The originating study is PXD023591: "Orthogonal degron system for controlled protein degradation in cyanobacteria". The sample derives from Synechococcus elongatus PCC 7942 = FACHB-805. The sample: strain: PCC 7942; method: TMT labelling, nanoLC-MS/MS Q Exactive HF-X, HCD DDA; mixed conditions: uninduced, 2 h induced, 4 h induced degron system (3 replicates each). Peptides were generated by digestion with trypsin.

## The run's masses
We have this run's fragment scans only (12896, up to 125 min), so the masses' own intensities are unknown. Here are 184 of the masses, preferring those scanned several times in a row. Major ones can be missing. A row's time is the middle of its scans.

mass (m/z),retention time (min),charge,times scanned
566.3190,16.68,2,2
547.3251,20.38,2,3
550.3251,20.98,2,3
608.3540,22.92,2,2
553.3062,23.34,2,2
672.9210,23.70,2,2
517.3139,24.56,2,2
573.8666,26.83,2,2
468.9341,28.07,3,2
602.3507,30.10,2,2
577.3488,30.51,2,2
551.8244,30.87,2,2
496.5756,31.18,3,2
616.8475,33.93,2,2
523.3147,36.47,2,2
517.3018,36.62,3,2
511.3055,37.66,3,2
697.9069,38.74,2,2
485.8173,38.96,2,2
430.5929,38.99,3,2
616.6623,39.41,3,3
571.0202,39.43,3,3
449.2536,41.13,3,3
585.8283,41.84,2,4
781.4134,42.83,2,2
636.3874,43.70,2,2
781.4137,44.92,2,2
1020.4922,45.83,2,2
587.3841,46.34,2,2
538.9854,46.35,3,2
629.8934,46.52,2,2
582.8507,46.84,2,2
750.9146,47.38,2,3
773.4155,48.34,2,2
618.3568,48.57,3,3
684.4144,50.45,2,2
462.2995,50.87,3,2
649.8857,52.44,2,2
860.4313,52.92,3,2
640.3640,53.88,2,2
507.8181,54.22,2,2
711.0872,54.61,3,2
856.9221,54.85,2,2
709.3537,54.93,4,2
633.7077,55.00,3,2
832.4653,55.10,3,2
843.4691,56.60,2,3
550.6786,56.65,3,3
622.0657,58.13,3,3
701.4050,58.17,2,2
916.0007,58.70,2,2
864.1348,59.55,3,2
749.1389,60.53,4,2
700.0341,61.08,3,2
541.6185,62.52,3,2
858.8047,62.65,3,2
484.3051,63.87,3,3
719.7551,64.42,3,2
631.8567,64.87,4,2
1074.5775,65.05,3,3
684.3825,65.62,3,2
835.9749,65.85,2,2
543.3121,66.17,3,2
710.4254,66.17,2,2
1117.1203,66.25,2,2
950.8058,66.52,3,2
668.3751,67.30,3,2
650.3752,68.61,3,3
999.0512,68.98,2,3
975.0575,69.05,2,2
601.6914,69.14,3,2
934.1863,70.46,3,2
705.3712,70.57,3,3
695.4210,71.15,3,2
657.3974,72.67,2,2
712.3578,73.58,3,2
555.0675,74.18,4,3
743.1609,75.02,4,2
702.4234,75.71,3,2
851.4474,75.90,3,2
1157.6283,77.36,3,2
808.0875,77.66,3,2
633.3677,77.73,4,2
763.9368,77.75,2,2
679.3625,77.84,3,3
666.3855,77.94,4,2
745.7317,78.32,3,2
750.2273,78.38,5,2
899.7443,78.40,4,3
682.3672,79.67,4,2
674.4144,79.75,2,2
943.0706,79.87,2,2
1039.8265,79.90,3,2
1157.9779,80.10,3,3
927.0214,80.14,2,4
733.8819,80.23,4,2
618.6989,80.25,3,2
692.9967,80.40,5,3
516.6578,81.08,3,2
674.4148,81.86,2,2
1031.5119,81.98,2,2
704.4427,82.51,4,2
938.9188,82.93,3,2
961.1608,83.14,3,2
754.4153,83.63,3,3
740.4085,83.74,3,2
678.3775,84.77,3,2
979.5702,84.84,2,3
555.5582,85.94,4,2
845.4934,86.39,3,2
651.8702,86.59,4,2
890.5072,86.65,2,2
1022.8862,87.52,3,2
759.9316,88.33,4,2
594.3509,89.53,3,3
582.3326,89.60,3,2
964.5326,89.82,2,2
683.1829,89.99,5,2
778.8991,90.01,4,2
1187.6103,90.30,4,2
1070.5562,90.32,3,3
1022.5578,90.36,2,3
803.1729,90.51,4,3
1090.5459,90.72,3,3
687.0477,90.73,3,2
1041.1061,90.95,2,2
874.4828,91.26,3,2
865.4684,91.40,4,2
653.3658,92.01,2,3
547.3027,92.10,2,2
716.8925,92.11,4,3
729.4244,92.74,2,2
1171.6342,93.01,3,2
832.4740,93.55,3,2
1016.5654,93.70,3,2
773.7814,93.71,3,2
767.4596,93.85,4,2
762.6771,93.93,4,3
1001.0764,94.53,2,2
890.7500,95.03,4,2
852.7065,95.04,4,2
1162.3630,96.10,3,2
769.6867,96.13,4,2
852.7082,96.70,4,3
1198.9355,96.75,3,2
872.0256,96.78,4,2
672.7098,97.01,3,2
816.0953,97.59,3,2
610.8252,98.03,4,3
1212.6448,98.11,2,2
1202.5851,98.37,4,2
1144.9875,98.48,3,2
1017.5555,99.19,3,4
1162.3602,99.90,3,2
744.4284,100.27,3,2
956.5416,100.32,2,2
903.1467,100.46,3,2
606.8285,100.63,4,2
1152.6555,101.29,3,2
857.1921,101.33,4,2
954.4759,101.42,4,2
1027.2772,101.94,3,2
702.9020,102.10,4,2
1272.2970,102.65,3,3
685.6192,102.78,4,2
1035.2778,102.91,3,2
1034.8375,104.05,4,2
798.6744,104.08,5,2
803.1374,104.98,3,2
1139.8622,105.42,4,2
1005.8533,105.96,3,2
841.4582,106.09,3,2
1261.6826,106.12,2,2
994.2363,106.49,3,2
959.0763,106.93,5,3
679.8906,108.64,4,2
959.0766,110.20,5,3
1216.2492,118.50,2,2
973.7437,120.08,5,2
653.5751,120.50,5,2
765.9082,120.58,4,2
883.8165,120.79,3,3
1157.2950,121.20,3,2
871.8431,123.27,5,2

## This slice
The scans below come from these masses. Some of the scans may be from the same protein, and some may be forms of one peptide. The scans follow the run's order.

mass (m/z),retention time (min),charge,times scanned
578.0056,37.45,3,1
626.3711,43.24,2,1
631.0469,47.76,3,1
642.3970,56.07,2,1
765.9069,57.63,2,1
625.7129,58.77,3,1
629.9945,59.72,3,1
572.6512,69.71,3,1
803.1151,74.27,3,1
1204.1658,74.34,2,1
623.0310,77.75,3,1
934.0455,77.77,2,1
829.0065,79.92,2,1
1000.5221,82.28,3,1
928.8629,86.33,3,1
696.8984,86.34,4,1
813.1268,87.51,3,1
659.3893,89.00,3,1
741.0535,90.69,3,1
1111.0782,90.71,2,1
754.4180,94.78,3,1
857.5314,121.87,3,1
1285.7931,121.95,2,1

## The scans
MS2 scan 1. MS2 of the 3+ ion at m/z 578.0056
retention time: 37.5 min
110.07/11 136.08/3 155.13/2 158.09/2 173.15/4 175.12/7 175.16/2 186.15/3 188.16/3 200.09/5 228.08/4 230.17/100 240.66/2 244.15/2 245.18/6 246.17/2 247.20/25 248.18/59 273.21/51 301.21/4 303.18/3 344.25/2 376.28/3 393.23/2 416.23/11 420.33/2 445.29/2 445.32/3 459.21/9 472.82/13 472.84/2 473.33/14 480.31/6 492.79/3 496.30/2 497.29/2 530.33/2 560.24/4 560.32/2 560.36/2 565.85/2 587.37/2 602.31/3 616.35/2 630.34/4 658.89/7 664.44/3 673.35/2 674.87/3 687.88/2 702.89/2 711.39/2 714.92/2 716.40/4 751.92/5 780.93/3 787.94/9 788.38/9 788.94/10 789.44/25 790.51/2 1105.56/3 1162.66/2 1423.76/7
Ranking: {"[TMT6plex]-ADWADK[TMT6plex]NPK[TMT6plex]": "99%"}
Protein: Nitrate/nitrite binding protein NrtA (nrtA, P38043)
Peak annotations: {"376.28": "y1", "473.33": "y2", "587.37": "y3", "472.82": "y4++", "530.33": "y5++", "565.85": "y6++", "658.89": "y7++", "716.40": "y8++", "301.21": "b1", "416.23": "b2", "602.31": "b3", "673.35": "b4", "788.38": "b5", "630.34": "b7++", "273.21": "a1", "230.17": "intact tag"}

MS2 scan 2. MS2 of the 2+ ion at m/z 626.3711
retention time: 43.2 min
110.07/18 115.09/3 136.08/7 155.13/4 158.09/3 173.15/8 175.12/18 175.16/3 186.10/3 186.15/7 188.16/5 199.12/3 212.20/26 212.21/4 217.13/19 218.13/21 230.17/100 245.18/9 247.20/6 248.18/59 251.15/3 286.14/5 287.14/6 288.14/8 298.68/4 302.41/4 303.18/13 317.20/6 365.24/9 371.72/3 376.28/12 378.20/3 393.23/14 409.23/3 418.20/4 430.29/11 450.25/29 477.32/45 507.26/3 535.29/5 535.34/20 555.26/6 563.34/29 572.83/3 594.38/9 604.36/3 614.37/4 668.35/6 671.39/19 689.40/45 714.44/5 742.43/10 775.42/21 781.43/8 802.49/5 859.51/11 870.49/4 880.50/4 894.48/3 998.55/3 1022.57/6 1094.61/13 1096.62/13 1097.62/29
Ranking: {"[TMT6plex]-YGLPDTK[TMT6plex]": "99%"}
Protein: Nitrate/nitrite binding protein NrtA (nrtA, P38043)
Peak annotations: {"376.28": "y1", "477.32": "y2", "689.40": "y4", "802.49": "y5", "859.51": "y6", "393.23": "b1", "450.25": "b2", "563.34": "b3", "775.42": "b5", "671.39": "y4-H2O", "365.24": "a1", "535.34": "a3", "136.08": "Y immonium", "230.17": "intact tag"}

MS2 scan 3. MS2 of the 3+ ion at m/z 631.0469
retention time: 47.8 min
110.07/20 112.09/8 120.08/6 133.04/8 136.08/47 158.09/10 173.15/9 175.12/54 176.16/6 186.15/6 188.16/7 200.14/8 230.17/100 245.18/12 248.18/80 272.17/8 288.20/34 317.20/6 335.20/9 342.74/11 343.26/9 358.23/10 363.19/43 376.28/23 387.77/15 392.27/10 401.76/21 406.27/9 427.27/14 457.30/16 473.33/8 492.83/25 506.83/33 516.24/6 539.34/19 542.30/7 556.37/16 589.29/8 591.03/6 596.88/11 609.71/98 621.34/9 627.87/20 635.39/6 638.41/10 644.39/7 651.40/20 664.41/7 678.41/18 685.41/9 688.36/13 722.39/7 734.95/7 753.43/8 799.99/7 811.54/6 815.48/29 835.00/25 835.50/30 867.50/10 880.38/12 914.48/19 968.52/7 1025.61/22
Ranking: {"[TMT6plex]-SQK[TMT6plex]PLPM[Oxidation]YILAR": "90%"}
Protein: Nitrate/nitrite binding protein NrtA (nrtA, P38043)
Peak annotations: {"175.12": "y1", "635.39": "y5", "317.20": "b1", "401.76": "b3++", "506.83": "b5++", "158.09": "y1-NH3", "815.48": "y7-CH4SO", "1025.61": "y9-CH4SO", "609.71": "precursor-CH4SO+++", "112.09": "R-NH3 immonium", "136.08": "Y immonium", "230.17": "intact tag"}
Probably mixed in: [TMT6plex]-QVVENDYQVEGDLR (3+), giving y2 288.20, b2 457.30, b3 556.37, y5 589.29, b4 685.41, y6 688.36, b6 914.48

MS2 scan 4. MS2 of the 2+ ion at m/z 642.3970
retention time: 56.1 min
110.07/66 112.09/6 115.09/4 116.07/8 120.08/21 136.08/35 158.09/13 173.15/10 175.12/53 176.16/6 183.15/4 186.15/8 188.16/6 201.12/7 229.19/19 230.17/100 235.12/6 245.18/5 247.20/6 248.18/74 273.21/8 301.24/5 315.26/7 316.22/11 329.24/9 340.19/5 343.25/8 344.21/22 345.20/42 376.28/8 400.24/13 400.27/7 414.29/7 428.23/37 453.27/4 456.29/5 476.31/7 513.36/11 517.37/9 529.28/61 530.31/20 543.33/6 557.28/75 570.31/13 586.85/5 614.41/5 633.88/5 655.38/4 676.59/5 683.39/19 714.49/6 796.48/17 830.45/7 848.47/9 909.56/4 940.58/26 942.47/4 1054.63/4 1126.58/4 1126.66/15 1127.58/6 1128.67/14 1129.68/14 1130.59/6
Ranking: {"[TMT6plex]-NPELIITVR": "99%"}
Protein: Probable transcriptional regulator ycf27 (Synpcc7942_2416, Q31KH3)
Peak annotations: {"175.12": "y1", "714.49": "y6", "940.58": "y8", "344.21": "b1", "570.31": "b3", "683.39": "b4", "796.48": "b5", "909.56": "b6", "158.09": "y1-NH3", "316.22": "a1", "633.88": "precursor-NH3++", "112.09": "R-NH3 immonium", "230.17": "intact tag"}

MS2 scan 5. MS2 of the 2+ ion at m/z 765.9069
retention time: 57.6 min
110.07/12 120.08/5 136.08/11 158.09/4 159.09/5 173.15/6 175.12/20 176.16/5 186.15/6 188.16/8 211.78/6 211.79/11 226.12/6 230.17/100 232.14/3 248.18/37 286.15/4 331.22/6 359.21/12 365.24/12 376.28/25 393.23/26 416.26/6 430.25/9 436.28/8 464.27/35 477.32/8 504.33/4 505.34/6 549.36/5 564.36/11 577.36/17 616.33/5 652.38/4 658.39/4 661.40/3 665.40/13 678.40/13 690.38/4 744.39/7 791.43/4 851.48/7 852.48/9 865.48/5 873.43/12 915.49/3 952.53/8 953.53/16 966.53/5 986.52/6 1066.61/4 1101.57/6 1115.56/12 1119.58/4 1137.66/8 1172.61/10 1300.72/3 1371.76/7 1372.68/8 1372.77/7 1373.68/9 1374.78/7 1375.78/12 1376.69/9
Ranking: {"[TMT6plex]-EAWQELEIQR": "99%"}
Protein: Uncharacterized protein (Synpcc7942_1139, Q31P50)
Peak annotations: {"175.12": "y1", "416.26": "y3", "658.39": "y5", "915.49": "y7", "1101.57": "y8", "1172.61": "y9", "359.21": "b1", "430.25": "b2", "616.33": "b3", "744.39": "b4", "873.43": "b5", "986.52": "b6", "1115.56": "b7", "158.09": "y1-NH3", "286.15": "y2-NH3", "331.22": "a1", "159.09": "W immonium", "230.17": "intact tag"}

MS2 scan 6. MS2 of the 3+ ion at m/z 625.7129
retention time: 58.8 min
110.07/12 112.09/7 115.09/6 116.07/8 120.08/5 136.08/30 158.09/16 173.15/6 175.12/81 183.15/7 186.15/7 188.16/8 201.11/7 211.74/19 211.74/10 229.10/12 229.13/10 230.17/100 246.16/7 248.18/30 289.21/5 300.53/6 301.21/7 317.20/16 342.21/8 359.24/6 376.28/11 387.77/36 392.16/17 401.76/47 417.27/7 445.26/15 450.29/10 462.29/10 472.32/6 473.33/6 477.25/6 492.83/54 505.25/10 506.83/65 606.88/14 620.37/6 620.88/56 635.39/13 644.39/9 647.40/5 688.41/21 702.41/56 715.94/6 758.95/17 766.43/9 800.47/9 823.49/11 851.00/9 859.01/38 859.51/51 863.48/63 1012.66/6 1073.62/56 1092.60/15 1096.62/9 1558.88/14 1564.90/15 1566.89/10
Compared with scan 3, this peptide measures about 16.00 Da lighter. The peaks in common include scan 3's b1, b3++, b5++, y1 and y5.
Ranking: {"[TMT6plex]-SQK[TMT6plex]PLPMYILAR": "99%"}
Protein: Nitrate/nitrite binding protein NrtA (nrtA, P38043)
Peak annotations: {"175.12": "y1", "246.16": "y2", "359.24": "y3", "472.32": "y4", "635.39": "y5", "766.43": "y6", "863.48": "y7", "1073.62": "y9", "715.94": "y10++", "317.20": "b1", "445.26": "b2", "401.76": "b3++", "450.29": "b4++", "1012.66": "b5", "506.83": "b5++", "620.88": "b7++", "702.41": "b8++", "758.95": "b9++", "158.09": "y1-NH3", "229.13": "y2-NH3", "342.21": "y3-NH3", "289.21": "a1", "417.27": "a2", "201.11": "int(PM-CO)", "229.10": "int(PM)", "392.16": "int(PMY)", "505.25": "int(LPMY)", "112.09": "R-NH3 immonium", "136.08": "Y immonium", "230.17": "intact tag"}

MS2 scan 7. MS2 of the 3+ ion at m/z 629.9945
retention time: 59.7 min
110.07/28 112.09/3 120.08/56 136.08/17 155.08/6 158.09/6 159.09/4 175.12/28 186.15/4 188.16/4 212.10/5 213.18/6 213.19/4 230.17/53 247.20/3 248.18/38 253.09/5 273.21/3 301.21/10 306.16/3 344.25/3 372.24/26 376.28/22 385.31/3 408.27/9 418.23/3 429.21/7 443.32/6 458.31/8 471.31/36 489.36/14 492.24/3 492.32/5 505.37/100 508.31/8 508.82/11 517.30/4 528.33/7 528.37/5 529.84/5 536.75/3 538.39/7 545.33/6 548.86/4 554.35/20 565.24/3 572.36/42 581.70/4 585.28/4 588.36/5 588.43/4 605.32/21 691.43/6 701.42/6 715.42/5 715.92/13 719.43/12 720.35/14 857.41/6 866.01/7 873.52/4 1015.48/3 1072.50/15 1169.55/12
Ranking: {"[TMT6plex]-AAVTFPGGTHDLWMR": "99%"}
Protein: Nitrate/nitrite binding protein NrtA (nrtA, P38043)
Peak annotations: {"175.12": "y1", "306.16": "y2", "492.24": "y3", "605.32": "y4", "720.35": "y5", "857.41": "y6", "429.21": "y6++", "1015.48": "y8", "1072.50": "y9", "536.75": "y9++", "1169.55": "y10", "585.28": "y10++", "301.21": "b1", "372.24": "b2", "471.31": "b3", "572.36": "b4", "719.43": "b5", "158.09": "y1-NH3", "554.35": "b4-H2O", "701.42": "b5-H2O", "273.21": "a1", "344.25": "a2", "443.32": "a3", "691.43": "a5", "155.08": "int(PG)", "212.10": "int(PGG)", "253.09": "int(HD)", "565.24": "int(PGGTHD)", "110.07": "H immonium", "112.09": "R-NH3 immonium", "120.08": "F immonium", "159.09": "W immonium", "230.17": "intact tag"}

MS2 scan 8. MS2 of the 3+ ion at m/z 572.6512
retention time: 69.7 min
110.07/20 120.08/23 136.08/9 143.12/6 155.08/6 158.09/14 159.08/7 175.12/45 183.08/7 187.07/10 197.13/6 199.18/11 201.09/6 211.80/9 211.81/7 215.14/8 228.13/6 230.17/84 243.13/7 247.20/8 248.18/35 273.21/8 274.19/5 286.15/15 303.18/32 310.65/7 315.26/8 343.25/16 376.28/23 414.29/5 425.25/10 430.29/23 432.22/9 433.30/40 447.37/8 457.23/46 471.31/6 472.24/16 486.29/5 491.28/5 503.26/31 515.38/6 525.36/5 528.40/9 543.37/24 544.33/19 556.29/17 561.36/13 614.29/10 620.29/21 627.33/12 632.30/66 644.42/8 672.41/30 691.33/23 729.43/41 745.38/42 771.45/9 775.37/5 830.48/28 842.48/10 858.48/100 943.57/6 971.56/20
Ranking: {"[TMT6plex]-LSLEGELIEAEQR": "99%"}
Protein: Uncharacterized protein (Synpcc7942_1139, Q31P50)
Peak annotations: {"175.12": "y1", "303.18": "y2", "432.22": "y3", "503.26": "y4", "632.30": "y5", "745.38": "y6", "343.25": "b1", "430.29": "b2", "543.37": "b3", "672.41": "b4", "729.43": "b5", "858.48": "b6", "971.56": "b7", "158.09": "y1-NH3", "286.15": "y2-NH3", "614.29": "y5-H2O", "525.36": "b3-H2O", "315.26": "a1", "515.38": "a3", "644.42": "a4", "830.48": "a6", "943.57": "a7", "159.08": "int(EG-CO)", "183.08": "int(EA-H2O)", "187.07": "int(EG)", "201.09": "int(EA)", "215.14": "int(LE-CO)", "243.13": "int(LE)", "230.17": "intact tag"}

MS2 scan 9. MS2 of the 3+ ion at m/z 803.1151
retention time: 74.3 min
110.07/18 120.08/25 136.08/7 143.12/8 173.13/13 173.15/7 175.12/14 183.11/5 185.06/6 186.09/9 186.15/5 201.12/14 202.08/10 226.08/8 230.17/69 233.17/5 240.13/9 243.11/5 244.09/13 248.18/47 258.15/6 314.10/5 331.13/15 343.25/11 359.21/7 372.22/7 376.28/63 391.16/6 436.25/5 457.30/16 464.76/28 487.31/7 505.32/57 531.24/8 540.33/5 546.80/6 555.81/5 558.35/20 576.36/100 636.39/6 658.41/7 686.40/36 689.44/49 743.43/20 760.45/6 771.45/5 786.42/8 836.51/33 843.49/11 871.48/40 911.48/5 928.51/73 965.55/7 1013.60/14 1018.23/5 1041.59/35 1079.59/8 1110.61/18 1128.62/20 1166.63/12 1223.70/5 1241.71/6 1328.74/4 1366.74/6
Ranking: {"[TMT6plex]-LNTQGQGISLSNEFLAEK[TMT6plex]": "99%"}
Protein: Nitrate/nitrite binding protein NrtA (nrtA, P38043)
Peak annotations: {"376.28": "y1", "505.32": "y2", "576.36": "y3", "689.44": "y4", "836.51": "y5", "965.55": "y6", "1079.59": "y7", "1166.63": "y8", "1366.74": "y10", "343.25": "b1", "457.30": "b2", "558.35": "b3", "686.40": "b4", "743.43": "b5", "871.48": "b6", "928.51": "b7", "1041.59": "b8", "1128.62": "b9", "1241.71": "b10", "1328.74": "b11", "487.31": "y2-H2O", "540.33": "b3-H2O", "911.48": "b7-NH3", "1110.61": "b9-H2O", "1223.70": "b10-H2O", "658.41": "a4", "843.49": "a6", "1013.60": "a8", "173.13": "int(IS-CO)", "183.11": "int(IS-H2O)", "186.09": "int(QG)", "201.12": "int(IS)", "202.08": "int(SN)", "226.08": "int(NE-H2O)", "240.13": "int(GIS-H2O)", "243.11": "int(GQG)", "244.09": "int(NE)", "258.15": "int(GIS)", "331.13": "int(SNE)", "391.16": "int(NEF)", "120.08": "F immonium", "230.17": "intact tag"}

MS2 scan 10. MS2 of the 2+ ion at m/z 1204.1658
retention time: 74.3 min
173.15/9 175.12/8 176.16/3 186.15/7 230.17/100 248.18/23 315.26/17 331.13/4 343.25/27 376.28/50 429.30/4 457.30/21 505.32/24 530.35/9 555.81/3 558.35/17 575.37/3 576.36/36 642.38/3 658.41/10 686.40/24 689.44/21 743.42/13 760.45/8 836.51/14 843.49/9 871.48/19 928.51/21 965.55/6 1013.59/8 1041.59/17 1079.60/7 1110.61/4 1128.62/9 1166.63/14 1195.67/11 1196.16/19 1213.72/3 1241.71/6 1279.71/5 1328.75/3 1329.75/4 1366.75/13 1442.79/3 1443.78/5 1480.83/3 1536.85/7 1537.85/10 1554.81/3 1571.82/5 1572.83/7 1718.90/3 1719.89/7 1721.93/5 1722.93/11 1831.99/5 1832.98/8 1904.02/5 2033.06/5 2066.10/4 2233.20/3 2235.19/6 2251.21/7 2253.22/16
The same neutral mass as scan 9, at another charge and at about the same time. The peaks in common include scan 9's y2, y3, y4, y5, y6, y7, y8 and y10.
Ranking: {"[TMT6plex]-LNTQGQGISLSNEFLAEK[TMT6plex]": "99%"}
Protein: Nitrate/nitrite binding protein NrtA (nrtA, P38043)
Peak annotations: {"376.28": "y1", "505.32": "y2", "576.36": "y3", "689.44": "y4", "836.51": "y5", "965.55": "y6", "1079.60": "y7", "1166.63": "y8", "1279.71": "y9", "1366.75": "y10", "1536.85": "y12", "1721.93": "y14", "343.25": "b1", "457.30": "b2", "558.35": "b3", "686.40": "b4", "743.42": "b5", "871.48": "b6", "928.51": "b7", "1041.59": "b8", "1128.62": "b9", "1241.71": "b10", "1328.75": "b11", "1442.79": "b12", "1571.82": "b13", "1718.90": "b14", "1831.99": "b15", "1110.61": "b9-H2O", "1554.81": "b13-NH3", "315.26": "a1", "429.30": "a2", "530.35": "a3", "658.41": "a4", "843.49": "a6", "1013.59": "a8", "1213.72": "a10", "331.13": "int(SNE)", "230.17": "intact tag", "1329.75": "b11 iso1", "1443.78": "b12 iso1", "1537.85": "y12 iso1", "1572.83": "b13 iso1", "1719.89": "b14 iso1", "1832.98": "b15 iso1"}

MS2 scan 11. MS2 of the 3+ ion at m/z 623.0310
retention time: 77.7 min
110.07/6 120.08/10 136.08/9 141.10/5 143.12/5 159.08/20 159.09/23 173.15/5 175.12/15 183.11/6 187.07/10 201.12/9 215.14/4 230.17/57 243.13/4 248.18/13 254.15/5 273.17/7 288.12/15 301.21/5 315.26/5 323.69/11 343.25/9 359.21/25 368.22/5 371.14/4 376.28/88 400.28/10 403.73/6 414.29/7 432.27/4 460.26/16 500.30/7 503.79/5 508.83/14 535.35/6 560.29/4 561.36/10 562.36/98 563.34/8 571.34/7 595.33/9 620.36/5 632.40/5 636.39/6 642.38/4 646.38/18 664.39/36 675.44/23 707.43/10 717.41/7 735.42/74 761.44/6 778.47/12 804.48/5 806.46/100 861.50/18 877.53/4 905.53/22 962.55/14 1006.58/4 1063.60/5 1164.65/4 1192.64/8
Ranking: {"[TMT6plex]-LGYTAAVTGELWK[TMT6plex]": "99%"}
Protein: Nitrate/nitrite binding protein NrtA (nrtA, P38043)
Peak annotations: {"376.28": "y1", "562.36": "y2", "675.44": "y3", "804.48": "y4", "861.50": "y5", "962.55": "y6", "343.25": "b1", "400.28": "b2", "563.34": "b3", "664.39": "b4", "735.42": "b5", "806.46": "b6", "905.53": "b7", "1006.58": "b8", "1063.60": "b9", "1192.64": "b10", "273.17": "y2-NH3++", "646.38": "b4-H2O", "717.41": "b5-H2O", "315.26": "a1", "535.35": "a3", "636.39": "a4", "707.43": "a5", "778.47": "a6", "877.53": "a7", "1164.65": "a10", "159.08": "int(TG)", "183.11": "int(VT-H2O)", "187.07": "int(GE)", "201.12": "int(VT)", "215.14": "int(EL-CO)", "243.13": "int(EL)", "288.12": "int(TGE)", "136.08": "Y immonium", "159.09": "W immonium", "230.17": "intact tag"}

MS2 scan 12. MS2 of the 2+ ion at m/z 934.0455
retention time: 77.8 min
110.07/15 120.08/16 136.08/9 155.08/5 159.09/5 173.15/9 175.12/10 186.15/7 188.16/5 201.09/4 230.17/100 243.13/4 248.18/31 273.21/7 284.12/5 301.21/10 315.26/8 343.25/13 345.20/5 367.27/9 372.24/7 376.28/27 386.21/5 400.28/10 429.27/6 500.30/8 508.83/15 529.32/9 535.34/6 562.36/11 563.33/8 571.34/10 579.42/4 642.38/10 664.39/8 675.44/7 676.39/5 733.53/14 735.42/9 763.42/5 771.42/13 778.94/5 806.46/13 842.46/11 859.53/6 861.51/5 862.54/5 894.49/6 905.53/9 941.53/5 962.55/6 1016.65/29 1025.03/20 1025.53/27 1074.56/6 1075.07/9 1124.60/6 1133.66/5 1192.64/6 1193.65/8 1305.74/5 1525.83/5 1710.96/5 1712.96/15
The same neutral mass as scan 11, in a different charge state and at about the same time. Shared peaks include that scan's b6, b7, b10, y1, y2, y3, y5 and y6.
Ranking: {"[TMT6plex]-LGYTAAVTGELWK[TMT6plex]": "99%"}
Protein: Nitrate/nitrite binding protein NrtA (nrtA, P38043)
Peak annotations: {"376.28": "y1", "562.36": "y2", "675.44": "y3", "861.51": "y5", "962.55": "y6", "343.25": "b1", "400.28": "b2", "563.33": "b3", "664.39": "b4", "735.42": "b5", "806.46": "b6", "905.53": "b7", "1192.64": "b10", "315.26": "a1", "535.34": "a3", "136.08": "Y immonium", "159.09": "W immonium", "230.17": "intact tag", "1193.65": "b10 iso1"}

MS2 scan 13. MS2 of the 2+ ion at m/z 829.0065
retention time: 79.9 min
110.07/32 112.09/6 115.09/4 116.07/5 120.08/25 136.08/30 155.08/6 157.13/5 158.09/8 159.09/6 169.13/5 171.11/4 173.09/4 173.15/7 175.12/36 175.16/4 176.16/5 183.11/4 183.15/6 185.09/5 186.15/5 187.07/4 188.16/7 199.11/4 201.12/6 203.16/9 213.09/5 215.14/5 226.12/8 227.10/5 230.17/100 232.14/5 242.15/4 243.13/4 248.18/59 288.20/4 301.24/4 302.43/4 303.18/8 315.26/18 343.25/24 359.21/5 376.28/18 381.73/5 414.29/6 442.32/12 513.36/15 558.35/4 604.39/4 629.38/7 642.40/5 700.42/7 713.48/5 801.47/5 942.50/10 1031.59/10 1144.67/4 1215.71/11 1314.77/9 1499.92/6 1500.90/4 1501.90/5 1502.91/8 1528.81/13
Ranking: {"[TMT6plex]-IVAIGGGTGLSTLLR": "90%"}
Protein: Putative gluconeogenesis factor (Synpcc7942_0386, Q31RA1)
Peak annotations: {"175.12": "y1", "288.20": "y2", "1031.59": "y11", "1144.67": "y12", "1215.71": "y13", "1314.77": "y14", "343.25": "b1", "442.32": "b2", "513.36": "b3", "158.09": "y1-NH3", "315.26": "a1", "242.15": "int(AIG)", "112.09": "R-NH3 immonium", "230.17": "intact tag"}

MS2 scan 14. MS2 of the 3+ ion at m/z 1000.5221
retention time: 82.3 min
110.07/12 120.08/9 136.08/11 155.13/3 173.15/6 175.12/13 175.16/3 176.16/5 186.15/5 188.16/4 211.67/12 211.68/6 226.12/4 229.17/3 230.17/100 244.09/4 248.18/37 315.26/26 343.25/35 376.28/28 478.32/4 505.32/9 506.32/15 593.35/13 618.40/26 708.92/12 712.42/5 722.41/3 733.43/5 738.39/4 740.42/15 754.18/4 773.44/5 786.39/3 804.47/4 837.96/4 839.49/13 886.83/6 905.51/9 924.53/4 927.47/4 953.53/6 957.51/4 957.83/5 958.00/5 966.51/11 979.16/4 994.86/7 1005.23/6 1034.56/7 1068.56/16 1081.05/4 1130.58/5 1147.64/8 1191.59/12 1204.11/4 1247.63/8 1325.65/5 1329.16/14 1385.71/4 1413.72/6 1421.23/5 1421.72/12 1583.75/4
Ranking: {"[TMT6plex]-IYSFVNDQEEELRLETADLEK[TMT6plex]": "99%"}
Protein: Uncharacterized protein (Synpcc7942_1139, Q31P50)
Peak annotations: {"376.28": "y1", "505.32": "y2", "618.40": "y3", "733.43": "y4", "804.47": "y5", "905.51": "y6", "1034.56": "y7", "1147.64": "y8", "708.92": "y10++", "773.44": "y11++", "837.96": "y12++", "966.51": "y14++", "1081.05": "y16++", "1130.58": "y17++", "1204.11": "y18++", "1247.63": "y19++", "1329.16": "y20++", "343.25": "b1", "506.32": "b2", "593.35": "b3", "740.42": "b4", "839.49": "b5", "953.53": "b6", "1068.56": "b7", "1325.65": "b9", "1583.75": "b11", "1191.59": "b18++", "957.51": "y14-H2O++", "958.00": "y14-NH3++", "722.41": "b4-H2O", "315.26": "a1", "478.32": "a2", "712.42": "a4", "994.86": "precursor-NH3+++", "244.09": "int(DQ)", "120.08": "F immonium", "136.08": "Y immonium", "230.17": "intact tag"}

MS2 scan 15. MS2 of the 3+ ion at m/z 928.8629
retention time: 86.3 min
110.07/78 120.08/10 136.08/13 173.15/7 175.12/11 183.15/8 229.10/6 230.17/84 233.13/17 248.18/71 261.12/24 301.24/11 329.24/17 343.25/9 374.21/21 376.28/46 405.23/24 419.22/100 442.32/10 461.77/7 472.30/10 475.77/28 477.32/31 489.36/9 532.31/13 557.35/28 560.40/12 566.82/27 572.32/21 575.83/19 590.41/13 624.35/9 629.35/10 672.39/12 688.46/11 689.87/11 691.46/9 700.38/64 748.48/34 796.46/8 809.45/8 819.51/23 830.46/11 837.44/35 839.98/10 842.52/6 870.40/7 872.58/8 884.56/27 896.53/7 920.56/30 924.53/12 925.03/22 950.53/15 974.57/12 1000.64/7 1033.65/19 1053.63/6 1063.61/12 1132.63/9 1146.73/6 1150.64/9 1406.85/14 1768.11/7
Ranking: {"[TMT6plex]-GGIDGAHILSPMPYLLTAGTITK[TMT6plex]": "99%"}
Protein: Nitrate/nitrite binding protein NrtA (nrtA, P38043)
Peak annotations: {"376.28": "y1", "477.32": "y2", "590.41": "y3", "691.46": "y4", "748.48": "y5", "819.51": "y6", "920.56": "y7", "1033.65": "y8", "1146.73": "y9", "1406.85": "y11", "974.57": "y16++", "572.32": "b4", "629.35": "b5", "700.38": "b6", "837.44": "b7", "419.22": "b7++", "950.53": "b8", "475.77": "b8++", "1063.61": "b9", "532.31": "b9++", "1150.64": "b10", "575.83": "b10++", "624.35": "b11++", "689.87": "b12++", "1132.63": "b10-H2O", "566.82": "b10-H2O++", "672.39": "a6", "809.45": "a7", "229.10": "int(PM)", "233.13": "int(PY-CO)", "261.12": "int(PY)", "374.21": "int(PYL)", "110.07": "H immonium", "136.08": "Y immonium", "230.17": "intact tag"}

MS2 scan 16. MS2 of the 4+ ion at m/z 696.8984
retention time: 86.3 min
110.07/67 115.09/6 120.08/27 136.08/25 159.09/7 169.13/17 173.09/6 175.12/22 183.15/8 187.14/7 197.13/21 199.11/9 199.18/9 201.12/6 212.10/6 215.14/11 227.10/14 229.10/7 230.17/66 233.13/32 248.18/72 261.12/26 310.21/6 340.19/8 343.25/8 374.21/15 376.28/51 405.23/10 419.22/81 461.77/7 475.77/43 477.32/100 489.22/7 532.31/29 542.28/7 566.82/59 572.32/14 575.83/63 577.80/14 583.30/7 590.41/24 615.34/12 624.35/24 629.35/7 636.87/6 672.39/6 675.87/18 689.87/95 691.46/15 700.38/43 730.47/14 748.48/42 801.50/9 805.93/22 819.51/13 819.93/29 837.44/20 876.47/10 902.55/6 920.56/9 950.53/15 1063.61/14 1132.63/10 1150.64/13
Same neutral mass as scan 15, in a different charge state and at about the same time. Shared peaks include scan 15's b12++, y1, y2, y3, y4, y5, y6 and y7.
Ranking: {"[TMT6plex]-GGIDGAHILSPMPYLLTAGTITK[TMT6plex]": "99%"}
Protein: Nitrate/nitrite binding protein NrtA (nrtA, P38043)
Peak annotations: {"376.28": "y1", "477.32": "y2", "590.41": "y3", "691.46": "y4", "748.48": "y5", "819.51": "y6", "920.56": "y7", "572.32": "b4", "629.35": "b5", "700.38": "b6", "837.44": "b7", "419.22": "b7++", "950.53": "b8", "475.77": "b8++", "1063.61": "b9", "532.31": "b9++", "1150.64": "b10", "575.83": "b10++", "624.35": "b11++", "689.87": "b12++", "819.93": "b14++", "876.47": "b15++", "730.47": "y5-H2O", "801.50": "y6-H2O", "902.55": "y7-H2O", "1132.63": "b10-H2O", "566.82": "b10-H2O++", "615.34": "b11-H2O++", "672.39": "a6", "173.09": "int(TA)", "187.14": "int(LT-CO)", "197.13": "int(LT-H2O)", "201.12": "int(LS)", "215.14": "int(LT)", "229.10": "int(PM)", "233.13": "int(PY-CO)", "261.12": "int(PY)", "374.21": "int(PYL)", "489.22": "int(PMPY)", "110.07": "H immonium", "136.08": "Y immonium", "230.17": "intact tag"}

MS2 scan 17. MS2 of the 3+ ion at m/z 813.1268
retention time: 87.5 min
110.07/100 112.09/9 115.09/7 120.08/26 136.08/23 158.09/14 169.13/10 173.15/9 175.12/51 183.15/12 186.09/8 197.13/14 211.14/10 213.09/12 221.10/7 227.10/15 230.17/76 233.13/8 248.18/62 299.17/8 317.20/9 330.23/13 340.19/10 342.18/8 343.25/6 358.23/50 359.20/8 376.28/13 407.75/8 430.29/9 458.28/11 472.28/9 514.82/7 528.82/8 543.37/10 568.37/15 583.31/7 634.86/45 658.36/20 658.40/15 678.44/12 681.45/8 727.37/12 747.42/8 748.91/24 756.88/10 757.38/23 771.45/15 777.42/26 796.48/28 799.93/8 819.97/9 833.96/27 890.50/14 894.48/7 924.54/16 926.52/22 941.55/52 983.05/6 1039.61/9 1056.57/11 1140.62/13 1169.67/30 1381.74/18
Ranking: {"[TMT6plex]-SLLDRELPDLDGLIANVQAR": "99%"}
Protein: Uncharacterized protein (Synpcc7942_1139, Q31P50)
Peak annotations: {"175.12": "y1", "658.36": "y6", "771.45": "y7", "941.55": "y9", "1056.57": "y10", "1169.67": "y11", "1381.74": "y13", "317.20": "b1", "430.29": "b2", "543.37": "b3", "658.40": "b4", "407.75": "b5++", "472.28": "b6++", "528.82": "b7++", "634.86": "b9++", "748.91": "b11++", "777.42": "b12++", "833.96": "b13++", "983.05": "b16++", "158.09": "y1-NH3", "924.54": "y9-NH3", "926.52": "b6-NH3", "1039.61": "b7-NH3", "183.15": "int(LP-CO)", "186.09": "int(AN)", "211.14": "int(LP)", "213.09": "int(PD)", "299.17": "int(IAN)", "340.19": "int(ELP)", "342.18": "int(NVQ)", "112.09": "R-NH3 immonium", "230.17": "intact tag"}

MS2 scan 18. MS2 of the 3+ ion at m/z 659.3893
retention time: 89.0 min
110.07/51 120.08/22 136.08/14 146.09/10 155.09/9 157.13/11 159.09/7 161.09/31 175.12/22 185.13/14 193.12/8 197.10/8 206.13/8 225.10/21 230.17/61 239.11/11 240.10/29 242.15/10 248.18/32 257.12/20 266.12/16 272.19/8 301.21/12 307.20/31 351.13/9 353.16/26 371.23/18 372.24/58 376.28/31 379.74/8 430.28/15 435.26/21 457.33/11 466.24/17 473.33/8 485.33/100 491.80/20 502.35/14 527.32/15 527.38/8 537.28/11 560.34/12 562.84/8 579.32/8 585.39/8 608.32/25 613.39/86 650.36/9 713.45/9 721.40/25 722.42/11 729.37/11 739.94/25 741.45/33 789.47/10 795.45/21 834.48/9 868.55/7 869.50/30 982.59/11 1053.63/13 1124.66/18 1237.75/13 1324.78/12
Ranking: {"[TMT6plex]-AALQQQLAAISHQLIAA": "99%"}
Protein: Uncharacterized protein (Synpcc7942_1139, Q31P50)
Peak annotations: {"161.09": "y2", "301.21": "b1", "372.24": "b2", "485.33": "b3", "613.39": "b4", "741.45": "b5", "869.50": "b6", "982.59": "b7", "1053.63": "b8", "1124.66": "b9", "1237.75": "b10", "1324.78": "b11", "795.45": "b13++", "721.40": "y7-H2O", "834.48": "y8-H2O", "722.42": "b12-H2O++", "457.33": "a3", "585.39": "a4", "713.45": "a5", "157.13": "int(AL-CO)", "185.13": "int(AL)", "197.10": "int(SH-CO)", "225.10": "int(SH)", "242.15": "int(LQ)", "257.12": "int(QQ)", "266.12": "int(HQ)", "353.16": "int(SHQ)", "466.24": "int(ISHQ)", "110.07": "H immonium", "230.17": "intact tag"}

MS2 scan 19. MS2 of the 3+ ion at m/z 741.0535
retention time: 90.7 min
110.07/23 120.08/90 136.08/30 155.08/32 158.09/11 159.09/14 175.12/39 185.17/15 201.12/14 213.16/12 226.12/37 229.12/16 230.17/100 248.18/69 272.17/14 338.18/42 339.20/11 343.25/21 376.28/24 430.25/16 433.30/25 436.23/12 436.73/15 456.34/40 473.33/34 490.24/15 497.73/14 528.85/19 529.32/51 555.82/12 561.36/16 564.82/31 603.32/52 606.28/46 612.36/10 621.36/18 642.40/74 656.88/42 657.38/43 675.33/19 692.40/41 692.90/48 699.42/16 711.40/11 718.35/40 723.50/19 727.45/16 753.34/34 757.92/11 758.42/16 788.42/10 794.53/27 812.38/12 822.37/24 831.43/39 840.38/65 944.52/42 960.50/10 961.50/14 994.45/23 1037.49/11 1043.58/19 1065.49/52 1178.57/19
Ranking: {"[TMT6plex]-TC[Carbamidomethyl]DFSPGALVLLDLNNSR": "99%"}
Protein: Uncharacterized protein (Synpcc7942_1139, Q31P50)
Peak annotations: {"175.12": "y1", "490.24": "y4", "603.32": "y5", "718.35": "y6", "831.43": "y7", "944.52": "y8", "1043.58": "y9", "606.28": "b3", "753.34": "b4", "840.38": "b5", "994.45": "b7", "1065.49": "b8", "1178.57": "b9", "158.09": "y1-NH3", "822.37": "b5-H2O", "812.38": "a5", "1037.49": "a8", "226.12": "int(PGA)", "339.20": "int(PGAL)", "120.08": "F immonium", "230.17": "intact tag"}
Probably mixed in: [TMT6plex]-MQDAITAVINASDVQGK[TMT6plex] (3+), giving y1 376.28, y2 433.30, y3 561.36, b4 675.33, b5 788.42, b7 960.50

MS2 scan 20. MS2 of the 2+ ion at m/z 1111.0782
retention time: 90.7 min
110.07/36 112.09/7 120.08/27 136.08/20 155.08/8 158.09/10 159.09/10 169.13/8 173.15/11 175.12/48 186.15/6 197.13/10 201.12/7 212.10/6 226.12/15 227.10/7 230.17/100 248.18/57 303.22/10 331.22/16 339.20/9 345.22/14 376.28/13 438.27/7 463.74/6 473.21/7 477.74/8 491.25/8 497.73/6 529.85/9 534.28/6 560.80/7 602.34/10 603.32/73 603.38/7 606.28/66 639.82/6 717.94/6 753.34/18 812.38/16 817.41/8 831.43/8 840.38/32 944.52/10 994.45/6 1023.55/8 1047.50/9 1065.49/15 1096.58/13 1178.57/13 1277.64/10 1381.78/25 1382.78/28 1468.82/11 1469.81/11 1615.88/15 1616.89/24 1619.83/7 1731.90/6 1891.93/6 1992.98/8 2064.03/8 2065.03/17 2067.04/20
The same neutral mass as scan 19, in a different charge state and at about the same time. The peaks in common include scan 19's b5, b7, b8, b9, y1, y5, y7 and y8.
Ranking: {"[TMT6plex]-TC[Carbamidomethyl]DFSPGALVLLDLNNSR": "99%"}
Protein: Uncharacterized protein (Synpcc7942_1139, Q31P50)
Peak annotations: {"175.12": "y1", "603.32": "y5", "831.43": "y7", "944.52": "y8", "1381.78": "y13", "1468.82": "y14", "1615.88": "y15", "331.22": "b1", "491.25": "b2", "606.28": "b3", "753.34": "b4", "840.38": "b5", "994.45": "b7", "1065.49": "b8", "1178.57": "b9", "1277.64": "b10", "158.09": "y1-NH3", "473.21": "y4-NH3", "303.22": "a1", "812.38": "a5", "155.08": "int(PG)", "226.12": "int(PGA)", "339.20": "int(PGAL)", "438.27": "int(PGALV)", "112.09": "R-NH3 immonium", "120.08": "F immonium", "230.17": "intact tag", "1382.78": "y13 iso1", "1469.81": "y14 iso1", "1616.89": "y15 iso1"}

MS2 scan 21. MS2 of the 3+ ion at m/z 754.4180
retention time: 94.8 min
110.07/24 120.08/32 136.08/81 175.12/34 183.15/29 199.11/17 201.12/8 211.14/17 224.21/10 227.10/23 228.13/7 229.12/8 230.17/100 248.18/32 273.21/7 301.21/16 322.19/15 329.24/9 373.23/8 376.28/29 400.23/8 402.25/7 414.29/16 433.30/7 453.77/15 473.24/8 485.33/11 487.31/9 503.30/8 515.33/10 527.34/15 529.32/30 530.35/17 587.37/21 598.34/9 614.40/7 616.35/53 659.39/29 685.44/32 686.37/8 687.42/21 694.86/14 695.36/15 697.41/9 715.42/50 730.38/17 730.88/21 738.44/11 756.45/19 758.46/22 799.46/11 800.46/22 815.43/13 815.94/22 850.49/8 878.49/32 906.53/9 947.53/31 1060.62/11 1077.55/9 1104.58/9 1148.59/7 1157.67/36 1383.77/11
Ranking: {"[TMT6plex]-AIDSVYPEPLFDAVLVQR": "99%"}
Protein: Putative gluconeogenesis factor (Synpcc7942_0386, Q31RA1)
Peak annotations: {"175.12": "y1", "402.25": "y3", "515.33": "y4", "614.40": "y5", "685.44": "y6", "800.46": "y7", "947.53": "y8", "1060.62": "y9", "1157.67": "y10", "1383.77": "y12", "301.21": "b1", "414.29": "b2", "529.32": "b3", "616.35": "b4", "715.42": "b5", "878.49": "b6", "1104.58": "b8", "598.34": "b4-H2O", "697.41": "b5-H2O", "273.21": "a1", "687.42": "a5", "850.49": "a6", "183.15": "int(PL-CO)", "199.11": "int(PE-CO)", "201.12": "int(ID-CO)", "211.14": "int(PL)", "227.10": "int(PE)", "228.13": "int(VQ)", "229.12": "int(ID)", "473.24": "int(PLFD)", "120.08": "F immonium", "136.08": "Y immonium", "230.17": "intact tag"}

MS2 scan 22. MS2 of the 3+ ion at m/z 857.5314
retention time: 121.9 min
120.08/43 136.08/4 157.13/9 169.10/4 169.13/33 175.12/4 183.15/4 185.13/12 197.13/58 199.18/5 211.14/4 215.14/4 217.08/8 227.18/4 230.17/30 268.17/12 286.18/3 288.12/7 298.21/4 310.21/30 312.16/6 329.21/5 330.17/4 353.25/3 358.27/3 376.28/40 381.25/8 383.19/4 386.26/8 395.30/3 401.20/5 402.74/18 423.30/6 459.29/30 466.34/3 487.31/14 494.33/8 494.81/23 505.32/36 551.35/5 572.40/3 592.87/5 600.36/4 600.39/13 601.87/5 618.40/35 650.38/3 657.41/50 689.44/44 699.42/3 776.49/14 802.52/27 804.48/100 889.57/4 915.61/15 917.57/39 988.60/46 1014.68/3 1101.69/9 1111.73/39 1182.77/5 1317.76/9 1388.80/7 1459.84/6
Ranking: {"[TMT6plex]-GVTLGFIALTDAAPVIIALEK[TMT6plex]": "90%"}
Protein: Nitrate/nitrite binding protein NrtA (nrtA, P38043)
Peak annotations: {"376.28": "y1", "505.32": "y2", "618.40": "y3", "689.44": "y4", "802.52": "y5", "915.61": "y6", "1014.68": "y7", "1111.73": "y8", "1182.77": "y9", "386.26": "b2", "487.31": "b3", "600.39": "b4", "657.41": "b5", "804.48": "b6", "917.57": "b7", "988.60": "b8", "1101.69": "b9", "1317.76": "b11", "1388.80": "b12", "1459.84": "b13", "358.27": "a2", "572.40": "a4", "776.49": "a6", "889.57": "a7", "157.13": "int(IA-CO)", "169.10": "int(AP)", "169.13": "int(PV-CO)", "185.13": "int(IA)", "197.13": "int(PV)", "199.18": "int(II-CO)", "215.14": "int(TL)", "217.08": "int(TD)", "227.18": "int(II)", "268.17": "int(APV)", "286.18": "int(ALT)", "288.12": "int(TDA)", "298.21": "int(IAL)", "310.21": "int(PVI)", "312.16": "int(LTD-H2O)", "330.17": "int(LTD)", "381.25": "int(APVI)", "401.20": "int(ALTD)", "423.30": "int(PVII)", "494.33": "int(PVIIA)", "120.08": "F immonium", "230.17": "intact tag"}

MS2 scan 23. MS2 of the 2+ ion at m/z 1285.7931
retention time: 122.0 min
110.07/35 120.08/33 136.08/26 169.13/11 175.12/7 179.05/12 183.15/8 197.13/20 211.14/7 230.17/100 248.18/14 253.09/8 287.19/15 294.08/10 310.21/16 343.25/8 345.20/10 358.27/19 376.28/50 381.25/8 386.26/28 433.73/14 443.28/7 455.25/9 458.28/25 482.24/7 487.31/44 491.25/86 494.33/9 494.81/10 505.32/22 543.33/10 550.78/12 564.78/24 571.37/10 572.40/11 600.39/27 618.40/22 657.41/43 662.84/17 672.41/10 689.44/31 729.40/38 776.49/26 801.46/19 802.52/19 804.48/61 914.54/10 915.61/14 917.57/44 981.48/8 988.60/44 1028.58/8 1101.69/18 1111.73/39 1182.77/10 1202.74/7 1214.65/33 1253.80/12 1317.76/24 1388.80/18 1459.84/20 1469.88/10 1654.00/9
The same neutral mass as scan 22, in a different charge state and at about the same time. Recurring here: scan 22's y1, y2, y3, y4, y5, y6, y8 and y9.
Ranking: {"[TMT6plex]-GVTLGFIALTDAAPVIIALEK[TMT6plex]": "90%"}
Protein: Nitrate/nitrite binding protein NrtA (nrtA, P38043)
Peak annotations: {"376.28": "y1", "505.32": "y2", "618.40": "y3", "689.44": "y4", "802.52": "y5", "915.61": "y6", "1111.73": "y8", "1182.77": "y9", "1253.80": "y10", "1469.88": "y12", "1654.00": "y14", "287.19": "b1", "386.26": "b2", "487.31": "b3", "600.39": "b4", "657.41": "b5", "804.48": "b6", "917.57": "b7", "988.60": "b8", "1101.69": "b9", "1202.74": "b10", "1317.76": "b11", "1388.80": "b12", "1459.84": "b13", "672.41": "y4-NH3", "358.27": "a2", "572.40": "a4", "776.49": "a6", "169.13": "int(PV-CO)", "197.13": "int(PV)", "310.21": "int(PVI)", "381.25": "int(APVI)", "494.33": "int(PVIIA)", "120.08": "F immonium", "230.17": "intact tag"}

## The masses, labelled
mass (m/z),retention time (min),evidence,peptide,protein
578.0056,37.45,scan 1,[TMT6plex]-ADWADK[TMT6plex]NPK[TMT6plex],nrtA
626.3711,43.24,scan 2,[TMT6plex]-YGLPDTK[TMT6plex],nrtA
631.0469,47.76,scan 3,[TMT6plex]-SQK[TMT6plex]PLPM[Oxidation]YILAR,nrtA
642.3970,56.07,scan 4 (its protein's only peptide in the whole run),[TMT6plex]-NPELIITVR,Probable transcriptional regulator ycf27 (Q31KH3) (rests on one peptide)
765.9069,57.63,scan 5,[TMT6plex]-EAWQELEIQR,Uncharacterized protein (Q31P50)
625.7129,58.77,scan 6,[TMT6plex]-SQK[TMT6plex]PLPMYILAR,nrtA
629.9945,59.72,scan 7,[TMT6plex]-AAVTFPGGTHDLWMR,nrtA
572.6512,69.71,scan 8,[TMT6plex]-LSLEGELIEAEQR,Uncharacterized protein (Q31P50)
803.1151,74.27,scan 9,[TMT6plex]-LNTQGQGISLSNEFLAEK[TMT6plex],nrtA
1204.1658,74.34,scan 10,[TMT6plex]-LNTQGQGISLSNEFLAEK[TMT6plex],nrtA
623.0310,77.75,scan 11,[TMT6plex]-LGYTAAVTGELWK[TMT6plex],nrtA
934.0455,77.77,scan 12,[TMT6plex]-LGYTAAVTGELWK[TMT6plex],nrtA
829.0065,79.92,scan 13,[TMT6plex]-IVAIGGGTGLSTLLR,Putative gluconeogenesis factor (Q31RA1)
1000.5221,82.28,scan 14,[TMT6plex]-IYSFVNDQEEELRLETADLEK[TMT6plex],Uncharacterized protein (Q31P50)
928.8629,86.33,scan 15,[TMT6plex]-GGIDGAHILSPMPYLLTAGTITK[TMT6plex],nrtA
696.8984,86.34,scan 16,[TMT6plex]-GGIDGAHILSPMPYLLTAGTITK[TMT6plex],nrtA
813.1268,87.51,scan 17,[TMT6plex]-SLLDRELPDLDGLIANVQAR,Uncharacterized protein (Q31P50)
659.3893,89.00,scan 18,[TMT6plex]-AALQQQLAAISHQLIAA,Uncharacterized protein (Q31P50)
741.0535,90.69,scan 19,[TMT6plex]-TC[Carbamidomethyl]DFSPGALVLLDLNNSR,Uncharacterized protein (Q31P50)
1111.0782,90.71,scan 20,[TMT6plex]-TC[Carbamidomethyl]DFSPGALVLLDLNNSR,Uncharacterized protein (Q31P50)
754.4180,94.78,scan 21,[TMT6plex]-AIDSVYPEPLFDAVLVQR,Putative gluconeogenesis factor (Q31RA1)
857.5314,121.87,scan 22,[TMT6plex]-GVTLGFIALTDAAPVIIALEK[TMT6plex],nrtA
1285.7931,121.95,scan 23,[TMT6plex]-GVTLGFIALTDAAPVIIALEK[TMT6plex],nrtA

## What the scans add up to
- Scans 1, 2, 3, 6, 7, 9, 10, 11, 12, 15, 16, 22 and 23: 8 peptides of Nitrate/nitrite binding protein NrtA (nrtA, P38043). These scans cover residues 57-77, 83-89, 110-162, 186-200, 251-263 and 274-282 of its 443 residues.
- Scans 5, 8, 14, 17, 18, 19 and 20: 6 peptides of Uncharacterized protein (Synpcc7942_1139, Q31P50). These scans cover residues 47-64, 165-174, 337-357, 371-383, 432-451 and 540-556 of its 556 residues.
- Scans 13 and 21: 2 peptides of Putative gluconeogenesis factor (Synpcc7942_0386, Q31RA1). These scans cover residues 153-167 and 384-401 of its 469 residues.